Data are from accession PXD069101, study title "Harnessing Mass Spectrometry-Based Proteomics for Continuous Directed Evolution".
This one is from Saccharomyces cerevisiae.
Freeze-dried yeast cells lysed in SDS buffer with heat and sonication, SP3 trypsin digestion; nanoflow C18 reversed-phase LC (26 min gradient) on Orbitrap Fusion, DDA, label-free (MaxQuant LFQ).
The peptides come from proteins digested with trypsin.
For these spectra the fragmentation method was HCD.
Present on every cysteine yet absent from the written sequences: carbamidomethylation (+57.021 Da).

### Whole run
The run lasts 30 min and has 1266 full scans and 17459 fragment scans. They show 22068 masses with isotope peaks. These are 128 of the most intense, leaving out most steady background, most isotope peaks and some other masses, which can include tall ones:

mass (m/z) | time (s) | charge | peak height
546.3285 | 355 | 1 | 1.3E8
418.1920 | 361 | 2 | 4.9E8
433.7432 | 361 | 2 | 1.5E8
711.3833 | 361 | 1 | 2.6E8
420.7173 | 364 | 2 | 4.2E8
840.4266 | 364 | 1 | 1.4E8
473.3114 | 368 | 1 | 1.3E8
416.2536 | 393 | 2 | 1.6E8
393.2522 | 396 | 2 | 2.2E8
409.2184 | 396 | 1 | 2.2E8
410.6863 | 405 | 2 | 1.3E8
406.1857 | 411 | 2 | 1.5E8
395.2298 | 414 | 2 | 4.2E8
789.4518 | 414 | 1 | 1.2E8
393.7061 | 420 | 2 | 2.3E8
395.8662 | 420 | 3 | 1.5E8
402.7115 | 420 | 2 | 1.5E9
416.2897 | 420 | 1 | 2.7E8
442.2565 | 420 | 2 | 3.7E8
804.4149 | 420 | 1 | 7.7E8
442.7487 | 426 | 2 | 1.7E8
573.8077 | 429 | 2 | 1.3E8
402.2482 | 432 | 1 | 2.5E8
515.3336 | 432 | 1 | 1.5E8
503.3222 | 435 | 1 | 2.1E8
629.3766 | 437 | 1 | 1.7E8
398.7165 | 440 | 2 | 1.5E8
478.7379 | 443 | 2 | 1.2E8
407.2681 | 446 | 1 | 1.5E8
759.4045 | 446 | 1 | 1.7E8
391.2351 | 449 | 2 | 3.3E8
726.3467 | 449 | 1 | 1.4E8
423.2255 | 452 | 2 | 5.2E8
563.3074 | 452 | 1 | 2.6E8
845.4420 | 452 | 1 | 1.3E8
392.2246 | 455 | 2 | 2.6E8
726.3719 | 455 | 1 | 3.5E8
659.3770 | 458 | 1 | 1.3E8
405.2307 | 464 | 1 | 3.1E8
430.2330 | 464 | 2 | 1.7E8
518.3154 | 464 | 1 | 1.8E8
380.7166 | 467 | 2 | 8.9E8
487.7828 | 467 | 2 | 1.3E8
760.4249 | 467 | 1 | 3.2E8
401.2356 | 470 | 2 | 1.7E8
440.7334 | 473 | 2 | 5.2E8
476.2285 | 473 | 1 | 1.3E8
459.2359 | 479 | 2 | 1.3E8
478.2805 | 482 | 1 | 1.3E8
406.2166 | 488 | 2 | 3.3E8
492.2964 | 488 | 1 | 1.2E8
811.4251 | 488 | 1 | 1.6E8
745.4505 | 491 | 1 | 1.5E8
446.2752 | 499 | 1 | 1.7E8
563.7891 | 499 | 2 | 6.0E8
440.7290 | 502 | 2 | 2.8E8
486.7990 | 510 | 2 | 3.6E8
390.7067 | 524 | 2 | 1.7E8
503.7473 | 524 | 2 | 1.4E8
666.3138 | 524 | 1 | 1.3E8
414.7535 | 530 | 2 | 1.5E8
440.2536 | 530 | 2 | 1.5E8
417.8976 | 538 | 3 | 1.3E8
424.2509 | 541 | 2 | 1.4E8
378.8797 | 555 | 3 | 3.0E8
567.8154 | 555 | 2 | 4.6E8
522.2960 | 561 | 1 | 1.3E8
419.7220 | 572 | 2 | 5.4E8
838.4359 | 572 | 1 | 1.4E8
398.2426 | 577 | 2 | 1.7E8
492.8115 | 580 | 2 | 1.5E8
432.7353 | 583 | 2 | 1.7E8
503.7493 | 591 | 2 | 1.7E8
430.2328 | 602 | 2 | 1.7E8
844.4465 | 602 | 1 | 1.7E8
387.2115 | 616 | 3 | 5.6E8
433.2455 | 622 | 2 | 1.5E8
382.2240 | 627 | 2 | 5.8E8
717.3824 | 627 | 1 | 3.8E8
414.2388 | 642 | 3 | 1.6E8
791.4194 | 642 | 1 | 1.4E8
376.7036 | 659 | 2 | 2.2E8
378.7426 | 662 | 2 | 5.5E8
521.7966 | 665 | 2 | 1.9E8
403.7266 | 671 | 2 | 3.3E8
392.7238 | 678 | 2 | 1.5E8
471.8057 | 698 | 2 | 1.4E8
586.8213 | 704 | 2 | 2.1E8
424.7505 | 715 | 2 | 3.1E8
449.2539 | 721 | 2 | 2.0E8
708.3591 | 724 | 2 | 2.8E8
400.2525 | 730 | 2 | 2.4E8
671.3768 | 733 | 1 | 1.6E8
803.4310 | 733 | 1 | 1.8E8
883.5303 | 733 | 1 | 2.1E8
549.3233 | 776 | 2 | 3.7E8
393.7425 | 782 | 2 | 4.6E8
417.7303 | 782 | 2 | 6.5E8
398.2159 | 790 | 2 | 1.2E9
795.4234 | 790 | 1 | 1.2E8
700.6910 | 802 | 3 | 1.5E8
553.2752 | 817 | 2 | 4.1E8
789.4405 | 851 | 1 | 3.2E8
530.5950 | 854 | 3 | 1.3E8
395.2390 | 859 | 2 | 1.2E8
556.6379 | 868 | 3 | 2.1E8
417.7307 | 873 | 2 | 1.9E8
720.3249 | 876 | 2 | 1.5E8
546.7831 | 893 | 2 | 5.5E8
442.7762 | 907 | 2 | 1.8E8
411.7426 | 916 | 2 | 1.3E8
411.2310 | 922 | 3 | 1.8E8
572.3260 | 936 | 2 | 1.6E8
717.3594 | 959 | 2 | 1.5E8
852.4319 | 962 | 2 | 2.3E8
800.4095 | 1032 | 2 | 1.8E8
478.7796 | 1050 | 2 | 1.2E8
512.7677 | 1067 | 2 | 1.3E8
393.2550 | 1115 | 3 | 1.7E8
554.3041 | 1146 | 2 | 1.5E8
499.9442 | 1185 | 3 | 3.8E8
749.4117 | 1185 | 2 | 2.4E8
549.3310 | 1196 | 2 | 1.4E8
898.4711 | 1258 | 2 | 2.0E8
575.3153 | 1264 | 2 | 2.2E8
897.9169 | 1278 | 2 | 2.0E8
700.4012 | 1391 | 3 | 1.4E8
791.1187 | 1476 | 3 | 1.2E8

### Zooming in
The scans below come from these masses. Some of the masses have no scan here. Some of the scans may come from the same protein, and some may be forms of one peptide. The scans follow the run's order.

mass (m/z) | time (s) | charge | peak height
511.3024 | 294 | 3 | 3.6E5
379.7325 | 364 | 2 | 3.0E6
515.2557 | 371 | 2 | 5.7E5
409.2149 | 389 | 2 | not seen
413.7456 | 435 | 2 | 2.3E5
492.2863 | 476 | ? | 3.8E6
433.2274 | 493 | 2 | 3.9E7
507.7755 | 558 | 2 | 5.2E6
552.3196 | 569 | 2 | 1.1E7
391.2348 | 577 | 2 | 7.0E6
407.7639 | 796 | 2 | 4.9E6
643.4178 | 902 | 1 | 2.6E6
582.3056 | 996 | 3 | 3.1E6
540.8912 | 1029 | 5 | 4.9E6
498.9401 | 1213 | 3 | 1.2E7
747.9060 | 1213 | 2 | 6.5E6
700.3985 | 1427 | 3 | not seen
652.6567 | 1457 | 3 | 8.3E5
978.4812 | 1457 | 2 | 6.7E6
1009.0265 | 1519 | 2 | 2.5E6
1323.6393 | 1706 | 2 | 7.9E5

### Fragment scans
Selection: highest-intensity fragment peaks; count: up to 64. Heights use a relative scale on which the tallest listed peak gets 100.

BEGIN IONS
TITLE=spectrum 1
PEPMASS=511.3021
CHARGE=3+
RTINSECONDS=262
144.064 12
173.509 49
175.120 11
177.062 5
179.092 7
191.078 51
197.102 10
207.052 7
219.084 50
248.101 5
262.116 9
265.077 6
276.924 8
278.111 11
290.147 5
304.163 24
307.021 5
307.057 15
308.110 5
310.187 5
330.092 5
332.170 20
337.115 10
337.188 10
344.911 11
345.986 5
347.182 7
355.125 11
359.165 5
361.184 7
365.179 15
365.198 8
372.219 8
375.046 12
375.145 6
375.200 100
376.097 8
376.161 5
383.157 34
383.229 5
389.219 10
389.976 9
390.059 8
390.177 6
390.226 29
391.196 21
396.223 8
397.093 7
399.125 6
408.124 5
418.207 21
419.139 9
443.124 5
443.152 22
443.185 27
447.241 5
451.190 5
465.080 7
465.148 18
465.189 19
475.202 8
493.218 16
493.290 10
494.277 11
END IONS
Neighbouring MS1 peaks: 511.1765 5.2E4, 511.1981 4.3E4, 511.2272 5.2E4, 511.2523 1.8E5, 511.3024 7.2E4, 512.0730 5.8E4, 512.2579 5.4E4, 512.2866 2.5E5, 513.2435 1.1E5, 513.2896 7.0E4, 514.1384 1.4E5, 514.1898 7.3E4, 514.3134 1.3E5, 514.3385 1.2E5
Peptide matches: unassigned

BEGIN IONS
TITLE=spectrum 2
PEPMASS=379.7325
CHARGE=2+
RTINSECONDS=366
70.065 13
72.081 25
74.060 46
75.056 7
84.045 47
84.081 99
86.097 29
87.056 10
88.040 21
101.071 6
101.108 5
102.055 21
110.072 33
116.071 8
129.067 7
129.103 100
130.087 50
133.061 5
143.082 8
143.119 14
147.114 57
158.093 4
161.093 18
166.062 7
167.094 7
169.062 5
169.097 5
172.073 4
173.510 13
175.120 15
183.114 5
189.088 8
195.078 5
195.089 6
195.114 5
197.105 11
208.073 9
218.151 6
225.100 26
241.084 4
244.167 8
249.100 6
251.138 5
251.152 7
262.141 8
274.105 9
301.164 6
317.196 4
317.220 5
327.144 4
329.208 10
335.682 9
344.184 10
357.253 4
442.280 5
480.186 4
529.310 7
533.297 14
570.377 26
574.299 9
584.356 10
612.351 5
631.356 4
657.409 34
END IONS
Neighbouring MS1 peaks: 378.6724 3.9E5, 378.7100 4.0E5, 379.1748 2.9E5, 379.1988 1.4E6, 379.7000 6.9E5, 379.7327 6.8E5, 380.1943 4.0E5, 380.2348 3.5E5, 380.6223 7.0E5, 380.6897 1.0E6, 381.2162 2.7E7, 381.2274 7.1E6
Peptide matches:
1) TSGRPIK: 98%
Matched peaks: imm P = 70.07, a1 = 74.06, imm K-NH3 = 84.08, imm L/I = 86.10, imm K = 101.11, y1-H2O = 129.10, y1-NH3 = 130.09, y1 = 147.11, a2 = 161.09, b2 = 189.09, int SGR = 301.16, y6(2+) = 329.21, y3 = 357.25, y5 = 570.38, a6 = 584.36, b6 = 612.35, y6 = 657.41

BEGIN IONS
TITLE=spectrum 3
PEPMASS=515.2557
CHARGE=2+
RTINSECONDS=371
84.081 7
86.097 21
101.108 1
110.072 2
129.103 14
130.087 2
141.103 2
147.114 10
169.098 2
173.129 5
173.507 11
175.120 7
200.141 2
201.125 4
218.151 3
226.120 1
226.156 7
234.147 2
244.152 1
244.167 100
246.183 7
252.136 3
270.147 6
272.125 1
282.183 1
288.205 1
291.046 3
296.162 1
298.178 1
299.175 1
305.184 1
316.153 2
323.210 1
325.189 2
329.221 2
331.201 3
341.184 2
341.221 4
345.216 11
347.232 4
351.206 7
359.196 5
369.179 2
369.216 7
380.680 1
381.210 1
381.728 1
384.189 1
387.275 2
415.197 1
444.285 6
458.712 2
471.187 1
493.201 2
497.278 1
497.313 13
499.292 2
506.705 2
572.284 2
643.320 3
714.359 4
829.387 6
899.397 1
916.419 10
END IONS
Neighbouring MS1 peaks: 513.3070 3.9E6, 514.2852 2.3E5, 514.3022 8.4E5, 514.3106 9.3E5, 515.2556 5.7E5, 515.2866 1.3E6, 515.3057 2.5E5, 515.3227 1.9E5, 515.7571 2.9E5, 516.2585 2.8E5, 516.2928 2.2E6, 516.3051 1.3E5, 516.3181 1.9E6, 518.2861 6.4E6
Peptide matches:
1) ISDAANSHSK: 99%
Matched peaks: imm K-NH3 = 84.08, imm L/I = 86.10, imm K = 101.11, imm H = 110.07, y1-H2O = 129.10, y1-NH3 = 130.09, y1 = 147.11, a2 = 173.13, b2 = 201.13, y2 = 234.15, b3 = 316.15, b4-H2O = 369.18, y8(2+) = 415.20, y9(2+) = 458.71, y5 = 572.28, y6 = 643.32, y7 = 714.36, y8 = 829.39, y9-NH3 = 899.40, y9 = 916.42

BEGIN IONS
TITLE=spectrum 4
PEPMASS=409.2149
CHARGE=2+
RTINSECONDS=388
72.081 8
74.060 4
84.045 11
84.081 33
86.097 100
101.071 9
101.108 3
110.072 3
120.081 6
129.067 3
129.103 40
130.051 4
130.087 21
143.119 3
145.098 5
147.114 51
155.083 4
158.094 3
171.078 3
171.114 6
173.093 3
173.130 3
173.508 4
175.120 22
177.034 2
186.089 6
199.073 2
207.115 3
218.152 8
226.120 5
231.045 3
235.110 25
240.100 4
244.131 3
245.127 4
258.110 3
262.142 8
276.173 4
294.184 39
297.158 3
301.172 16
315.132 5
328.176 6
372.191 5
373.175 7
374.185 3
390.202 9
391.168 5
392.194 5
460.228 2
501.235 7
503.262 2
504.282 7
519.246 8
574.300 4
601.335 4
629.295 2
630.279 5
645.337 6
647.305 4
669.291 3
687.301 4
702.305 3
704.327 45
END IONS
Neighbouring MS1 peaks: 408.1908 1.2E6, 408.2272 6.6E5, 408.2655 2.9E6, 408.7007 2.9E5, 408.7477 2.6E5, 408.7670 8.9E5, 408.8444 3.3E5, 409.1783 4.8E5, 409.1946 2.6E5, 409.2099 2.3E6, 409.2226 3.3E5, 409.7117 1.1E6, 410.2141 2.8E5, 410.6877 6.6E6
Peptide matches:
1) ATAAQAER: 60%
2) something unlisted: 40%
Matched peaks: imm T = 74.06, imm E-H2O = 84.05, imm Q = 101.07, a2 = 145.10, b2-H2O = 155.08, y1-NH3 = 158.09, b2 = 173.09, y1 = 175.12, b3-H2O = 226.12, b3 = 244.13, b4-H2O = 297.16, y4 = 503.26, y5 = 574.30, y6 = 645.34

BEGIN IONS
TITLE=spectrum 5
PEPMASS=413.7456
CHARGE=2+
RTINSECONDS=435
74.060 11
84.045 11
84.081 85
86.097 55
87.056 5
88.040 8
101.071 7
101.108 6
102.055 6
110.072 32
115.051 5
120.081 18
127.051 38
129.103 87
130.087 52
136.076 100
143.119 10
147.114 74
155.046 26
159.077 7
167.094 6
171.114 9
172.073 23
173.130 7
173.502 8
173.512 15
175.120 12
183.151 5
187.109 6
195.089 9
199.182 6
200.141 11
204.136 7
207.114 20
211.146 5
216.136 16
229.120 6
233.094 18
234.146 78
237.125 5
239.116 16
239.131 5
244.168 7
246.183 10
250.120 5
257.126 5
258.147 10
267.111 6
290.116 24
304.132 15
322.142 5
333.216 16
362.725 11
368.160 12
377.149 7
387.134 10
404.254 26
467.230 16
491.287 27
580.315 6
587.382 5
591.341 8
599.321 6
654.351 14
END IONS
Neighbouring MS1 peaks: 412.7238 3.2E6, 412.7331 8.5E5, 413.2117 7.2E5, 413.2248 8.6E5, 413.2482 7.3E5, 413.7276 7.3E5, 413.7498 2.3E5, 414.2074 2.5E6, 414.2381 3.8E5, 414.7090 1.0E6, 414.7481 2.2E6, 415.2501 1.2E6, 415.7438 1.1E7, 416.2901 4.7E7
Peptide matches:
1) THEVIVK as its M+1 isotope: 90%
Matched peaks: a1 = 74.06, imm E-H2O = 84.05, imm K-NH3 = 84.08, imm L/I = 86.10, imm K = 101.11, imm E = 102.06, imm H = 110.07, y1-H2O = 129.10, y1-NH3 = 130.09, y1 = 147.11, b2 = 239.12, y2 = 246.18, y6(2+) = 362.73, b3 = 368.16, b4 = 467.23, b5 = 580.32, y5 = 587.38

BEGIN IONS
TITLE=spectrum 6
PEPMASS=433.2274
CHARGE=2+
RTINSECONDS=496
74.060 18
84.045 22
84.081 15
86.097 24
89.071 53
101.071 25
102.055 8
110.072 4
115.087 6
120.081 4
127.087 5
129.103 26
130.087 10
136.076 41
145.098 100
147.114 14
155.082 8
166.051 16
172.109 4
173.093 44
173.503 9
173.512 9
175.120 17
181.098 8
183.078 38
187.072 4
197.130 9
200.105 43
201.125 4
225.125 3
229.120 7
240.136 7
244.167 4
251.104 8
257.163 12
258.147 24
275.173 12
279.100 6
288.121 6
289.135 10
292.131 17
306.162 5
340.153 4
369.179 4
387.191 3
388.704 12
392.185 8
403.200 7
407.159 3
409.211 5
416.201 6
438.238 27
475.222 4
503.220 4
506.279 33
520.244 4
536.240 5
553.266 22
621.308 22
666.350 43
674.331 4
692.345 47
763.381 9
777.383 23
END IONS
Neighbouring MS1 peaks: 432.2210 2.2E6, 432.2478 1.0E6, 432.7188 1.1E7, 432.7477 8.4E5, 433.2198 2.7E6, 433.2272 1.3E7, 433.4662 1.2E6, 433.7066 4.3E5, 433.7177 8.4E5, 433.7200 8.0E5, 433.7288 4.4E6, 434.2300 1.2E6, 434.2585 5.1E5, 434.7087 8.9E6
Peptide matches:
1) AQLDYQK: 99%
Matched peaks: imm Q-NH3 = 84.05, imm K-NH3 = 84.08, imm L/I = 86.10, imm Q = 101.07, y1-H2O = 129.10, y1-NH3 = 130.09, imm Y = 136.08, y1 = 147.11, a2 = 172.11, b2-NH3 = 183.08, b2 = 200.11, y2-H2O = 257.16, y2-NH3 = 258.15, y2 = 275.17, y6-H2O(2+) = 388.70, int LDY = 392.19, int DYQ = 407.16, y3 = 438.24, int QLDY = 520.24, y4-NH3 = 536.24, y4 = 553.27, y5 = 666.35, y6-NH3 = 777.38
Likely also present: TAADTVMR, charge 2, m/z 432.72; its peaks: b2 = 173.09, y1 = 175.12, y2 = 306.16, y4 = 506.28, y5 = 621.31, y6 = 692.35, y7 = 763.38

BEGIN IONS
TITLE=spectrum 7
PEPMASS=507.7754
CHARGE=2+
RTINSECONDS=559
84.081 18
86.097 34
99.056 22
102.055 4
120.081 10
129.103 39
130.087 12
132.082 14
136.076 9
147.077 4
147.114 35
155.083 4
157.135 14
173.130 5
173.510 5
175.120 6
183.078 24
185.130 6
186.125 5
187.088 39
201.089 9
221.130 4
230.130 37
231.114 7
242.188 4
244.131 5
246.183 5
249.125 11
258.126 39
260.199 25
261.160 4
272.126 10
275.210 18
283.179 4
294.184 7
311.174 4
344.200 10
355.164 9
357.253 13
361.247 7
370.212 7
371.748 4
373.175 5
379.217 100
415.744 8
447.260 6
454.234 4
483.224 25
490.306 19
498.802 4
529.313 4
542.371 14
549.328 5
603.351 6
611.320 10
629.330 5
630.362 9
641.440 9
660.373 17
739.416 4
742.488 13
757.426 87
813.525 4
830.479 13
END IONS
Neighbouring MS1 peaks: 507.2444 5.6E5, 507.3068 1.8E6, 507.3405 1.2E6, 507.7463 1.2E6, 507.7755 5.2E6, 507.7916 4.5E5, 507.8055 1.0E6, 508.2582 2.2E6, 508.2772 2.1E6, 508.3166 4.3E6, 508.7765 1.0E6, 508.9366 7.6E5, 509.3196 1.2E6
Peptide matches:
1) AWPGGVGDKK: 99%
Matched peaks: imm K-NH3 = 84.08, y1-H2O = 129.10, y1-NH3 = 130.09, y1 = 147.11, a2 = 230.13, b2 = 258.13, int VGD = 272.13, y2 = 275.21, int PGGV = 311.17, y8-H2O(2+) = 370.21, y8(2+) = 379.22, y4 = 447.26, int PGGVGD = 483.22, y6 = 603.35, y7 = 660.37, y8-H2O = 739.42, y8 = 757.43

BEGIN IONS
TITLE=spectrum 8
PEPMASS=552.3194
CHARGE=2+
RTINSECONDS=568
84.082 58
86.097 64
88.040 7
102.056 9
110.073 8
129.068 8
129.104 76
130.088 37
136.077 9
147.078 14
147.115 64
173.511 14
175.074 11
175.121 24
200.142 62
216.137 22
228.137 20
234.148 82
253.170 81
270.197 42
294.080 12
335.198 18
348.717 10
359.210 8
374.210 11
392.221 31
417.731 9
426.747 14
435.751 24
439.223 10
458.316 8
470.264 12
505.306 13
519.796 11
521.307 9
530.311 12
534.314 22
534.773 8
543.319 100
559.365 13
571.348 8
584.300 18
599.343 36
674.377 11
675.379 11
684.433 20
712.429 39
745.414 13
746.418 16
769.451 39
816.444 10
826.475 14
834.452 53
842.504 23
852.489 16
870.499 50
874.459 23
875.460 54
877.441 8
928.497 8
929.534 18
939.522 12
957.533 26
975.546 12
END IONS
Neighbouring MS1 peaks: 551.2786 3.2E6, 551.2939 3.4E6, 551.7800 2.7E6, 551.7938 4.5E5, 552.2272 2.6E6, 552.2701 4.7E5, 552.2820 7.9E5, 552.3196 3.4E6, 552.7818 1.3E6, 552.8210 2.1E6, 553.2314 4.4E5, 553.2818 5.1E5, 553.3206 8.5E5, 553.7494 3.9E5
Peptide matches:
1) IRPTMIGTSK: 99%
Matched peaks: imm K-NH3 = 84.08, imm L/I = 86.10, y1-H2O = 129.10, y1-NH3 = 130.09, y1 = 147.12, y2-H2O = 216.14, y2 = 234.15, b2-NH3 = 253.17, b2 = 270.20, y3 = 335.20, y4-H2O = 374.21, y4 = 392.22, y8(2+) = 417.73, b8-H2O(2+) = 426.75, b8(2+) = 435.75, b9-H2O(2+) = 470.26, y5 = 505.31, precursor-H2O(2+) = 543.32, a5 = 571.35, b5 = 599.34, a6 = 684.43, b6 = 712.43, b7 = 769.45, y8-H2O = 816.44, y8 = 834.45, a8 = 842.50, b8-H2O = 852.49, b8 = 870.50, a9 = 929.53, b9-H2O = 939.52, b9 = 957.53

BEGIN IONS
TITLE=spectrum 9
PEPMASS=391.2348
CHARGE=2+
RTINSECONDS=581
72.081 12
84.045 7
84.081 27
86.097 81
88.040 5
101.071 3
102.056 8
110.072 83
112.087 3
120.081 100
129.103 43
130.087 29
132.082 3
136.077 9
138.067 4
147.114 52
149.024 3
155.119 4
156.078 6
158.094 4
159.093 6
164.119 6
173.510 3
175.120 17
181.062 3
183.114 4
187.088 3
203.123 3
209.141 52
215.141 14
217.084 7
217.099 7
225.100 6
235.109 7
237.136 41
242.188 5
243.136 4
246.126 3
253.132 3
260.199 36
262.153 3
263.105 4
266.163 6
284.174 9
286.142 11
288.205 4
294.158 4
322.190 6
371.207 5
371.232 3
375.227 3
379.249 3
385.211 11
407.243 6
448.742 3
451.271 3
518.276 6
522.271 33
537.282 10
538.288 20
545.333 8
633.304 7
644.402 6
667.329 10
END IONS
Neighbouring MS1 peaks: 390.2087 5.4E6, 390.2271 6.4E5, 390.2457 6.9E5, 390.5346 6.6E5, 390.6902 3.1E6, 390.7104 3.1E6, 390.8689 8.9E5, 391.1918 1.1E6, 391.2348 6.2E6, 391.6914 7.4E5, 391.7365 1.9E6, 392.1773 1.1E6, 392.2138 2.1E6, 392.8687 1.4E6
Peptide matches:
1) HVGLDIK: 99%
Matched peaks: imm V = 72.08, imm K-NH3 = 84.08, imm L/I = 86.10, imm D = 88.04, imm H = 110.07, y1-H2O = 129.10, y1-NH3 = 130.09, y1 = 147.11, a2 = 209.14, b2 = 237.14, y2-H2O = 242.19, y2 = 260.20, a3 = 266.16, int GLD = 286.14, b3 = 294.16, y3 = 375.23, a4 = 379.25, int VGLD = 385.21, b4 = 407.24, b5 = 522.27, y5 = 545.33, y6 = 644.40

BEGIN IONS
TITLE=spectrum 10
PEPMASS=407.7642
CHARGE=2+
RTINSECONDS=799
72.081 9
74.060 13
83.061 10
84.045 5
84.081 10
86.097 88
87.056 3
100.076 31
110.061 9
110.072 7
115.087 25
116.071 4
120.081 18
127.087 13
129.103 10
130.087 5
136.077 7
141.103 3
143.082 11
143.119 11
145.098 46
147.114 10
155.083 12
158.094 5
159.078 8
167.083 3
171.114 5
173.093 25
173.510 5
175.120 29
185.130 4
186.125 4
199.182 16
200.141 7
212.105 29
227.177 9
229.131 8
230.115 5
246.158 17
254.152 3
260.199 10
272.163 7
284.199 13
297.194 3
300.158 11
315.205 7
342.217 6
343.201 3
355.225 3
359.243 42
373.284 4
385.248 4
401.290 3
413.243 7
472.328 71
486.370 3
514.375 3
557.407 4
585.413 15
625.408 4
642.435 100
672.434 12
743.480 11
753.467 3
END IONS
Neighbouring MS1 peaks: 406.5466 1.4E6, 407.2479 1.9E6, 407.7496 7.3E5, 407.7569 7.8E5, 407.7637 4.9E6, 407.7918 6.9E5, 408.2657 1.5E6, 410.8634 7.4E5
Peptide matches:
1) ATGLLIAR: 99%
Matched peaks: imm T = 74.06, imm L/I = 86.10, int GL-CO = 143.12, a2 = 145.10, b2-H2O = 155.08, y1-NH3 = 158.09, int TG = 159.08, int GL = 171.11, b2 = 173.09, y1 = 175.12, int IA = 185.13, int LL-CO = 199.18, b3-H2O = 212.11, int LL = 227.18, y2-NH3 = 229.13, b3 = 230.12, y2 = 246.16, int TGL-H2O = 254.15, int TGL = 272.16, int GLL = 284.20, a4 = 315.21, y3-NH3 = 342.22, b4 = 343.20, y3 = 359.24, int TGLL = 385.25, y4 = 472.33, y5 = 585.41, y6-NH3 = 625.41, y6 = 642.44, y7 = 743.48

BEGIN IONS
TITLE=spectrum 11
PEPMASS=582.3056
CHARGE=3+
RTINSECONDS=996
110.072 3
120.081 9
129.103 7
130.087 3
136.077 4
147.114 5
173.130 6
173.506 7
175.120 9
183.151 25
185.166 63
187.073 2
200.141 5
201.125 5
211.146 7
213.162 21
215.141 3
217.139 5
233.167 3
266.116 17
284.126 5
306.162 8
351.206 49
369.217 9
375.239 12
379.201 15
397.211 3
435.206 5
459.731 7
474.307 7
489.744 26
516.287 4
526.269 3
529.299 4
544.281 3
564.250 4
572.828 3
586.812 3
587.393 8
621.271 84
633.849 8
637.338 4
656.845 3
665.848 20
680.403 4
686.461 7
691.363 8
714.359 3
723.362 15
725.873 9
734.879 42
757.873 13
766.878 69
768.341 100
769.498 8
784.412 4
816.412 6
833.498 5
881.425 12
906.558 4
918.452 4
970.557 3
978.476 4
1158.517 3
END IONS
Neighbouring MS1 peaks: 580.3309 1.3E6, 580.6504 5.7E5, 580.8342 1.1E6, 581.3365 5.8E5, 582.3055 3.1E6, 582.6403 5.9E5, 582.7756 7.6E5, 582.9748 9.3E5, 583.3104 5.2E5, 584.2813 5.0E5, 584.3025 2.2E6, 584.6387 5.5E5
Peptide matches:
1) LVSDGTDSHM[Oxidation]VLVSLR: 99%
Matched peaks: imm H = 110.07, y1 = 175.12, a2 = 185.17, b2 = 213.16, y3 = 375.24, b4-H2O = 397.21, y4 = 474.31, y9(2+) = 529.30, y10(2+) = 586.81, y5 = 587.39, y12-CH4SO(2+) = 633.85, y11(2+) = 637.34, y12-H2O(2+) = 656.85, y12(2+) = 665.85, y6 = 686.46, y13-CH4SO(2+) = 691.36, y13-H2O(2+) = 714.36, y13(2+) = 723.36, y14-CH4SO(2+) = 734.88, y14-H2O(2+) = 757.87, y14(2+) = 766.88, y7-CH4SO = 769.50, y15-CH4SO(2+) = 784.41, y15(2+) = 816.41, y7 = 833.50, y8-CH4SO = 906.56, y8 = 970.56, b11 = 1158.52

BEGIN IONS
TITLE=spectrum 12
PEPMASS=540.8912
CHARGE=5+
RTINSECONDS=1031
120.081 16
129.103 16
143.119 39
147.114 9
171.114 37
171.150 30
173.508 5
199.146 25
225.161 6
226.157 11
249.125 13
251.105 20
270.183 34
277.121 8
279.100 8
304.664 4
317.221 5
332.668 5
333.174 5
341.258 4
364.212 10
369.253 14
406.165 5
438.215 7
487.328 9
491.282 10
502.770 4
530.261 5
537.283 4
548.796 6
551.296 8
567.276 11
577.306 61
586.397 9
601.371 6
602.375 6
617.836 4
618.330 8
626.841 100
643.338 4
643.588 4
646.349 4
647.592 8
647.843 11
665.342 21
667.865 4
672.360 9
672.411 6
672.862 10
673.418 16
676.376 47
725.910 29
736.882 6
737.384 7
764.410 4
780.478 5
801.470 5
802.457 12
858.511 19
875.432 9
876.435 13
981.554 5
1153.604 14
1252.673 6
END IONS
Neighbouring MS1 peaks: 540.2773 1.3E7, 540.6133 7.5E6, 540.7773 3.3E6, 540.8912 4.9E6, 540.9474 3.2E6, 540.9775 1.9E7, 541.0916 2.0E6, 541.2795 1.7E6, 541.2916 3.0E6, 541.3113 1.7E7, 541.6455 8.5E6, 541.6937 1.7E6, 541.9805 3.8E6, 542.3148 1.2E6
Peptide matches:
1) INKYESSPSHIELVVTEKEEAVAK: 60%
2) something unlisted: 40%
Matched peaks: y1-H2O = 129.10, y1 = 147.11, y3 = 317.22, y9(2+) = 502.77, precursor-H2O(5+) = 537.28, y6 = 646.35

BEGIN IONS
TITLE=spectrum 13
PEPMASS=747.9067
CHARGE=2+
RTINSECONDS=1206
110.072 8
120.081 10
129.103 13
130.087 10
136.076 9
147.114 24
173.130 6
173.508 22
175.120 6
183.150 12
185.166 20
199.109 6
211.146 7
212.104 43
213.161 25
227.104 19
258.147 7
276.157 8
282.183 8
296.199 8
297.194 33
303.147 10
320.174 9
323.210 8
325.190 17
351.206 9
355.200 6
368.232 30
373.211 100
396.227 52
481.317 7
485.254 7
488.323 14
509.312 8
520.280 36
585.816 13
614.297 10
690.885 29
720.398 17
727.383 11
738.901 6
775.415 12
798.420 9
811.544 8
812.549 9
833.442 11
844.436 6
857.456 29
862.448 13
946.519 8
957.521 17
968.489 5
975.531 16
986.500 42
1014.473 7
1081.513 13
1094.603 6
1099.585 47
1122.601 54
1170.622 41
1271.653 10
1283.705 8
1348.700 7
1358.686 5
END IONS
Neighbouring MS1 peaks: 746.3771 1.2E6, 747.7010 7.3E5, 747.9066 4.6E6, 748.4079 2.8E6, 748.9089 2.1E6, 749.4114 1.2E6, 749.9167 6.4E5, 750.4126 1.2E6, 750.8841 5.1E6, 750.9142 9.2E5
Peptide matches:
1) GGPLAIEHSIFPEK: 99%
Matched peaks: imm H = 110.07, imm F = 120.08, y1-H2O = 129.10, y1-NH3 = 130.09, y1 = 147.11, int PL-CO = 183.15, int PE-CO = 199.11, int PL = 211.15, b3 = 212.10, int PE = 227.10, y2-H2O = 258.15, y2 = 276.16, int PLA = 282.18, a4 = 297.19, b4 = 325.19, y3-H2O = 355.20, a5 = 368.23, y3 = 373.21, b5 = 396.23, a6 = 481.32, int HSIF = 485.25, b6 = 509.31, y4 = 520.28, y10(2+) = 585.82, y12(2+) = 690.89, y6 = 720.40, precursor-H2O(2+) = 738.90, b8 = 775.42, b9-H2O = 844.44, y7 = 857.46, b9 = 862.45, b10-H2O = 957.52, y8-H2O = 968.49, b10 = 975.53, y8 = 986.50, a11 = 1094.60, y9 = 1099.59, b11 = 1122.60, y10 = 1170.62, y11 = 1283.71, b13 = 1348.70

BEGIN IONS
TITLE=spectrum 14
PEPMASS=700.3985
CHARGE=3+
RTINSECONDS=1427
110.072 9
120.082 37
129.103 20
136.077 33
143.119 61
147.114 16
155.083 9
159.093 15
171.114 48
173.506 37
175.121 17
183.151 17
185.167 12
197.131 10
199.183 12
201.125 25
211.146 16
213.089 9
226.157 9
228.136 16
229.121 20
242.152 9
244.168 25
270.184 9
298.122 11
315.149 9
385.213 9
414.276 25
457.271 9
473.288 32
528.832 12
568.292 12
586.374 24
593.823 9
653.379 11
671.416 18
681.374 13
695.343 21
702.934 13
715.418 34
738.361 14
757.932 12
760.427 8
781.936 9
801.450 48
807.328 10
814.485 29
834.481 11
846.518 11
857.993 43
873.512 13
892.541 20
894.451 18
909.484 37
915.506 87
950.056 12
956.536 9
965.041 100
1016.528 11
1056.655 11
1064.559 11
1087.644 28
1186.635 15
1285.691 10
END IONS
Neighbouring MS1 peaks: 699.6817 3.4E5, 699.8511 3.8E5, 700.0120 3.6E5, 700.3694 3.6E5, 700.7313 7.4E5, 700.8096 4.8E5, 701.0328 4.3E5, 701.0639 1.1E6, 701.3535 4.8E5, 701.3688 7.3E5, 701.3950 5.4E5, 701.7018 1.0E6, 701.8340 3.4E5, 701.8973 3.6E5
Peptide matches:
1) AVVDLSNRPYAVVELGLQR: 99%
Matched peaks: imm Y = 136.08, a2 = 143.12, b2 = 171.11, y1 = 175.12, int LS = 201.13, int DL = 229.12, int LQ = 242.15, b3 = 270.18, b4 = 385.21, y4 = 473.29, y5 = 586.37, b11(2+) = 593.82, y6 = 715.42, y13(2+) = 757.93, y14(2+) = 801.45, y7 = 814.49, y15(2+) = 857.99, y16(2+) = 915.51, y17-NH3(2+) = 956.54, y17(2+) = 965.04, b11 = 1186.64

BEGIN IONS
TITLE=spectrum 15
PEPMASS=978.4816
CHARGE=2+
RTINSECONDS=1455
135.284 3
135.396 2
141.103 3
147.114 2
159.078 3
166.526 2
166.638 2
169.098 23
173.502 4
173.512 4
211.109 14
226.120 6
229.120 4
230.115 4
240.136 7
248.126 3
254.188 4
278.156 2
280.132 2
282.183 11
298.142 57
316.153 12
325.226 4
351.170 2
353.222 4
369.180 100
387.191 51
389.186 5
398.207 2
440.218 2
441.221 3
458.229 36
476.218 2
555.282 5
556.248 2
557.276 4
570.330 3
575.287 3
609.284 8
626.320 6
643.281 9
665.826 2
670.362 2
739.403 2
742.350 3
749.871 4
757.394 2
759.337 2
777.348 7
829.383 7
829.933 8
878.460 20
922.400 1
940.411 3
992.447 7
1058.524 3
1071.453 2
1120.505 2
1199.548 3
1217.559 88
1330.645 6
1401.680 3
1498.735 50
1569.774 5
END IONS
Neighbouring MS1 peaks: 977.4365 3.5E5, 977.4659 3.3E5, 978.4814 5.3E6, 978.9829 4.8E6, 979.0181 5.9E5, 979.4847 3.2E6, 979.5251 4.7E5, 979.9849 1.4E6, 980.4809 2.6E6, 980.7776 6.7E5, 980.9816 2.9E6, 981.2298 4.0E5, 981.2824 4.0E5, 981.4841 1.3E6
Peptide matches:
1) [Acetyl]-SVSAAPAIPQYSVSDYMK: 99%
Matched peaks: int AP-CO = 141.10, y1 = 147.11, int SA = 159.08, int AP = 169.10, b2-H2O = 211.11, int PQ = 226.12, b2 = 229.12, int SAA = 230.12, int AAP = 240.14, y2 = 278.16, int PAI = 282.18, b3-H2O = 298.14, b3 = 316.15, int APAI = 353.22, b4-H2O = 369.18, b4 = 387.19, int PQY = 389.19, b5-H2O = 440.22, y3 = 441.22, b5 = 458.23, int PQYS = 476.22, b6 = 555.28, y4 = 556.25, int PQYSV = 575.29, y10(2+) = 609.28, b7 = 626.32, y5 = 643.28, y11(2+) = 665.83, int PAIPQY = 670.36, b8 = 739.40, y6 = 742.35, y13(2+) = 749.87, y7 = 829.38, y8 = 992.45, y9 = 1120.51, y10-H2O = 1199.55, y10 = 1217.56, y11 = 1330.65, y12 = 1401.68, y13 = 1498.74, y14 = 1569.77

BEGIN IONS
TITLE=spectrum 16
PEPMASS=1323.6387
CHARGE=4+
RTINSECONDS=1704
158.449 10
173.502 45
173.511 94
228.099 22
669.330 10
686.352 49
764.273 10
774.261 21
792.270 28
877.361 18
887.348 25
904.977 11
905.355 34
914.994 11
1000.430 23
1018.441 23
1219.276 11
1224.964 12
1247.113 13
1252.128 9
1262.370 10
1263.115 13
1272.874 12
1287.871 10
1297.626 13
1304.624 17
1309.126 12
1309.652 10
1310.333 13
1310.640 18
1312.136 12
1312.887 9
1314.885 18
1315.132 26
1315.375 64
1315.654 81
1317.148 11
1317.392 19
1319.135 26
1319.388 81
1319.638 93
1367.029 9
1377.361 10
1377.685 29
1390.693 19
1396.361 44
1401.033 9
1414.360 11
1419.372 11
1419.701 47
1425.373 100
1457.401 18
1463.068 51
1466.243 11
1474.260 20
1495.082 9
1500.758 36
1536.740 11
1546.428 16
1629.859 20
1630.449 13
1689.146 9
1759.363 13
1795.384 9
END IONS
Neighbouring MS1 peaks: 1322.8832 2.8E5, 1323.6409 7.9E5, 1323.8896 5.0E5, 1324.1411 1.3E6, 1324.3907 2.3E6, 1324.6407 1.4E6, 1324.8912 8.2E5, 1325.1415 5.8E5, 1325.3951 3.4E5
Peptide matches: not identified

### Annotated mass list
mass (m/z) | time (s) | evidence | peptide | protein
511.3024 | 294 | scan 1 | no label | -
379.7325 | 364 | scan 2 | TSGRPIK | VTC4
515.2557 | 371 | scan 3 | ISDAANSHSK | RGI1
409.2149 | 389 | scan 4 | ATAAQAER (uncertain) | IDH1, if the peptide is right
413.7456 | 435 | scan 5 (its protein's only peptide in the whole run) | THEVIVK as its M+1 isotope | HRB1 (rests on one peptide)
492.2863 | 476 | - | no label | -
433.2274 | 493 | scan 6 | AQLDYQK | SAM1
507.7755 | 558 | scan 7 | AWPGGVGDKK | BAT1
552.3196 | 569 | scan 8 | IRPTMIGTSK | BAT1
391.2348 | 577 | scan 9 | HVGLDIK | IDH1
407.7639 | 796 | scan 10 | ATGLLIAR | RPL5
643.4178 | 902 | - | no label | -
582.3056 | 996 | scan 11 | LVSDGTDSHM[Oxidation]VLVSLR | SHM2 (or a close relative)
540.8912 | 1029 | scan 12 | INKYESSPSHIELVVTEKEEAVAK (uncertain) | RPL17A (or a close relative), if the peptide is right
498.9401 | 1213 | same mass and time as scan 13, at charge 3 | GGPLAIEHSIFPEK | HIS3
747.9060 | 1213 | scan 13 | GGPLAIEHSIFPEK | HIS3
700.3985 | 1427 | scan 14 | AVVDLSNRPYAVVELGLQR | HIS3
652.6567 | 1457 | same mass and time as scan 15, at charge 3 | [Acetyl]-SVSAAPAIPQYSVSDYMK | MIR1
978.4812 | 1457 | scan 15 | [Acetyl]-SVSAAPAIPQYSVSDYMK | MIR1
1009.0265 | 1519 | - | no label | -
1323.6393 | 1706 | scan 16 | no label | -

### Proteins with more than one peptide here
- Scans 7 and 8: 2 peptides of Branched-chain-amino-acid aminotransferase, mitochondrial (BAT1, P38891). These scans cover residues 160-169 and 210-219 of its 393 residues.
- Scans 13 and 14: 2 peptides of Imidazoleglycerol-phosphate dehydratase (HIS3, P06633). These scans cover residues 25-38 and 131-149 of its 220 residues.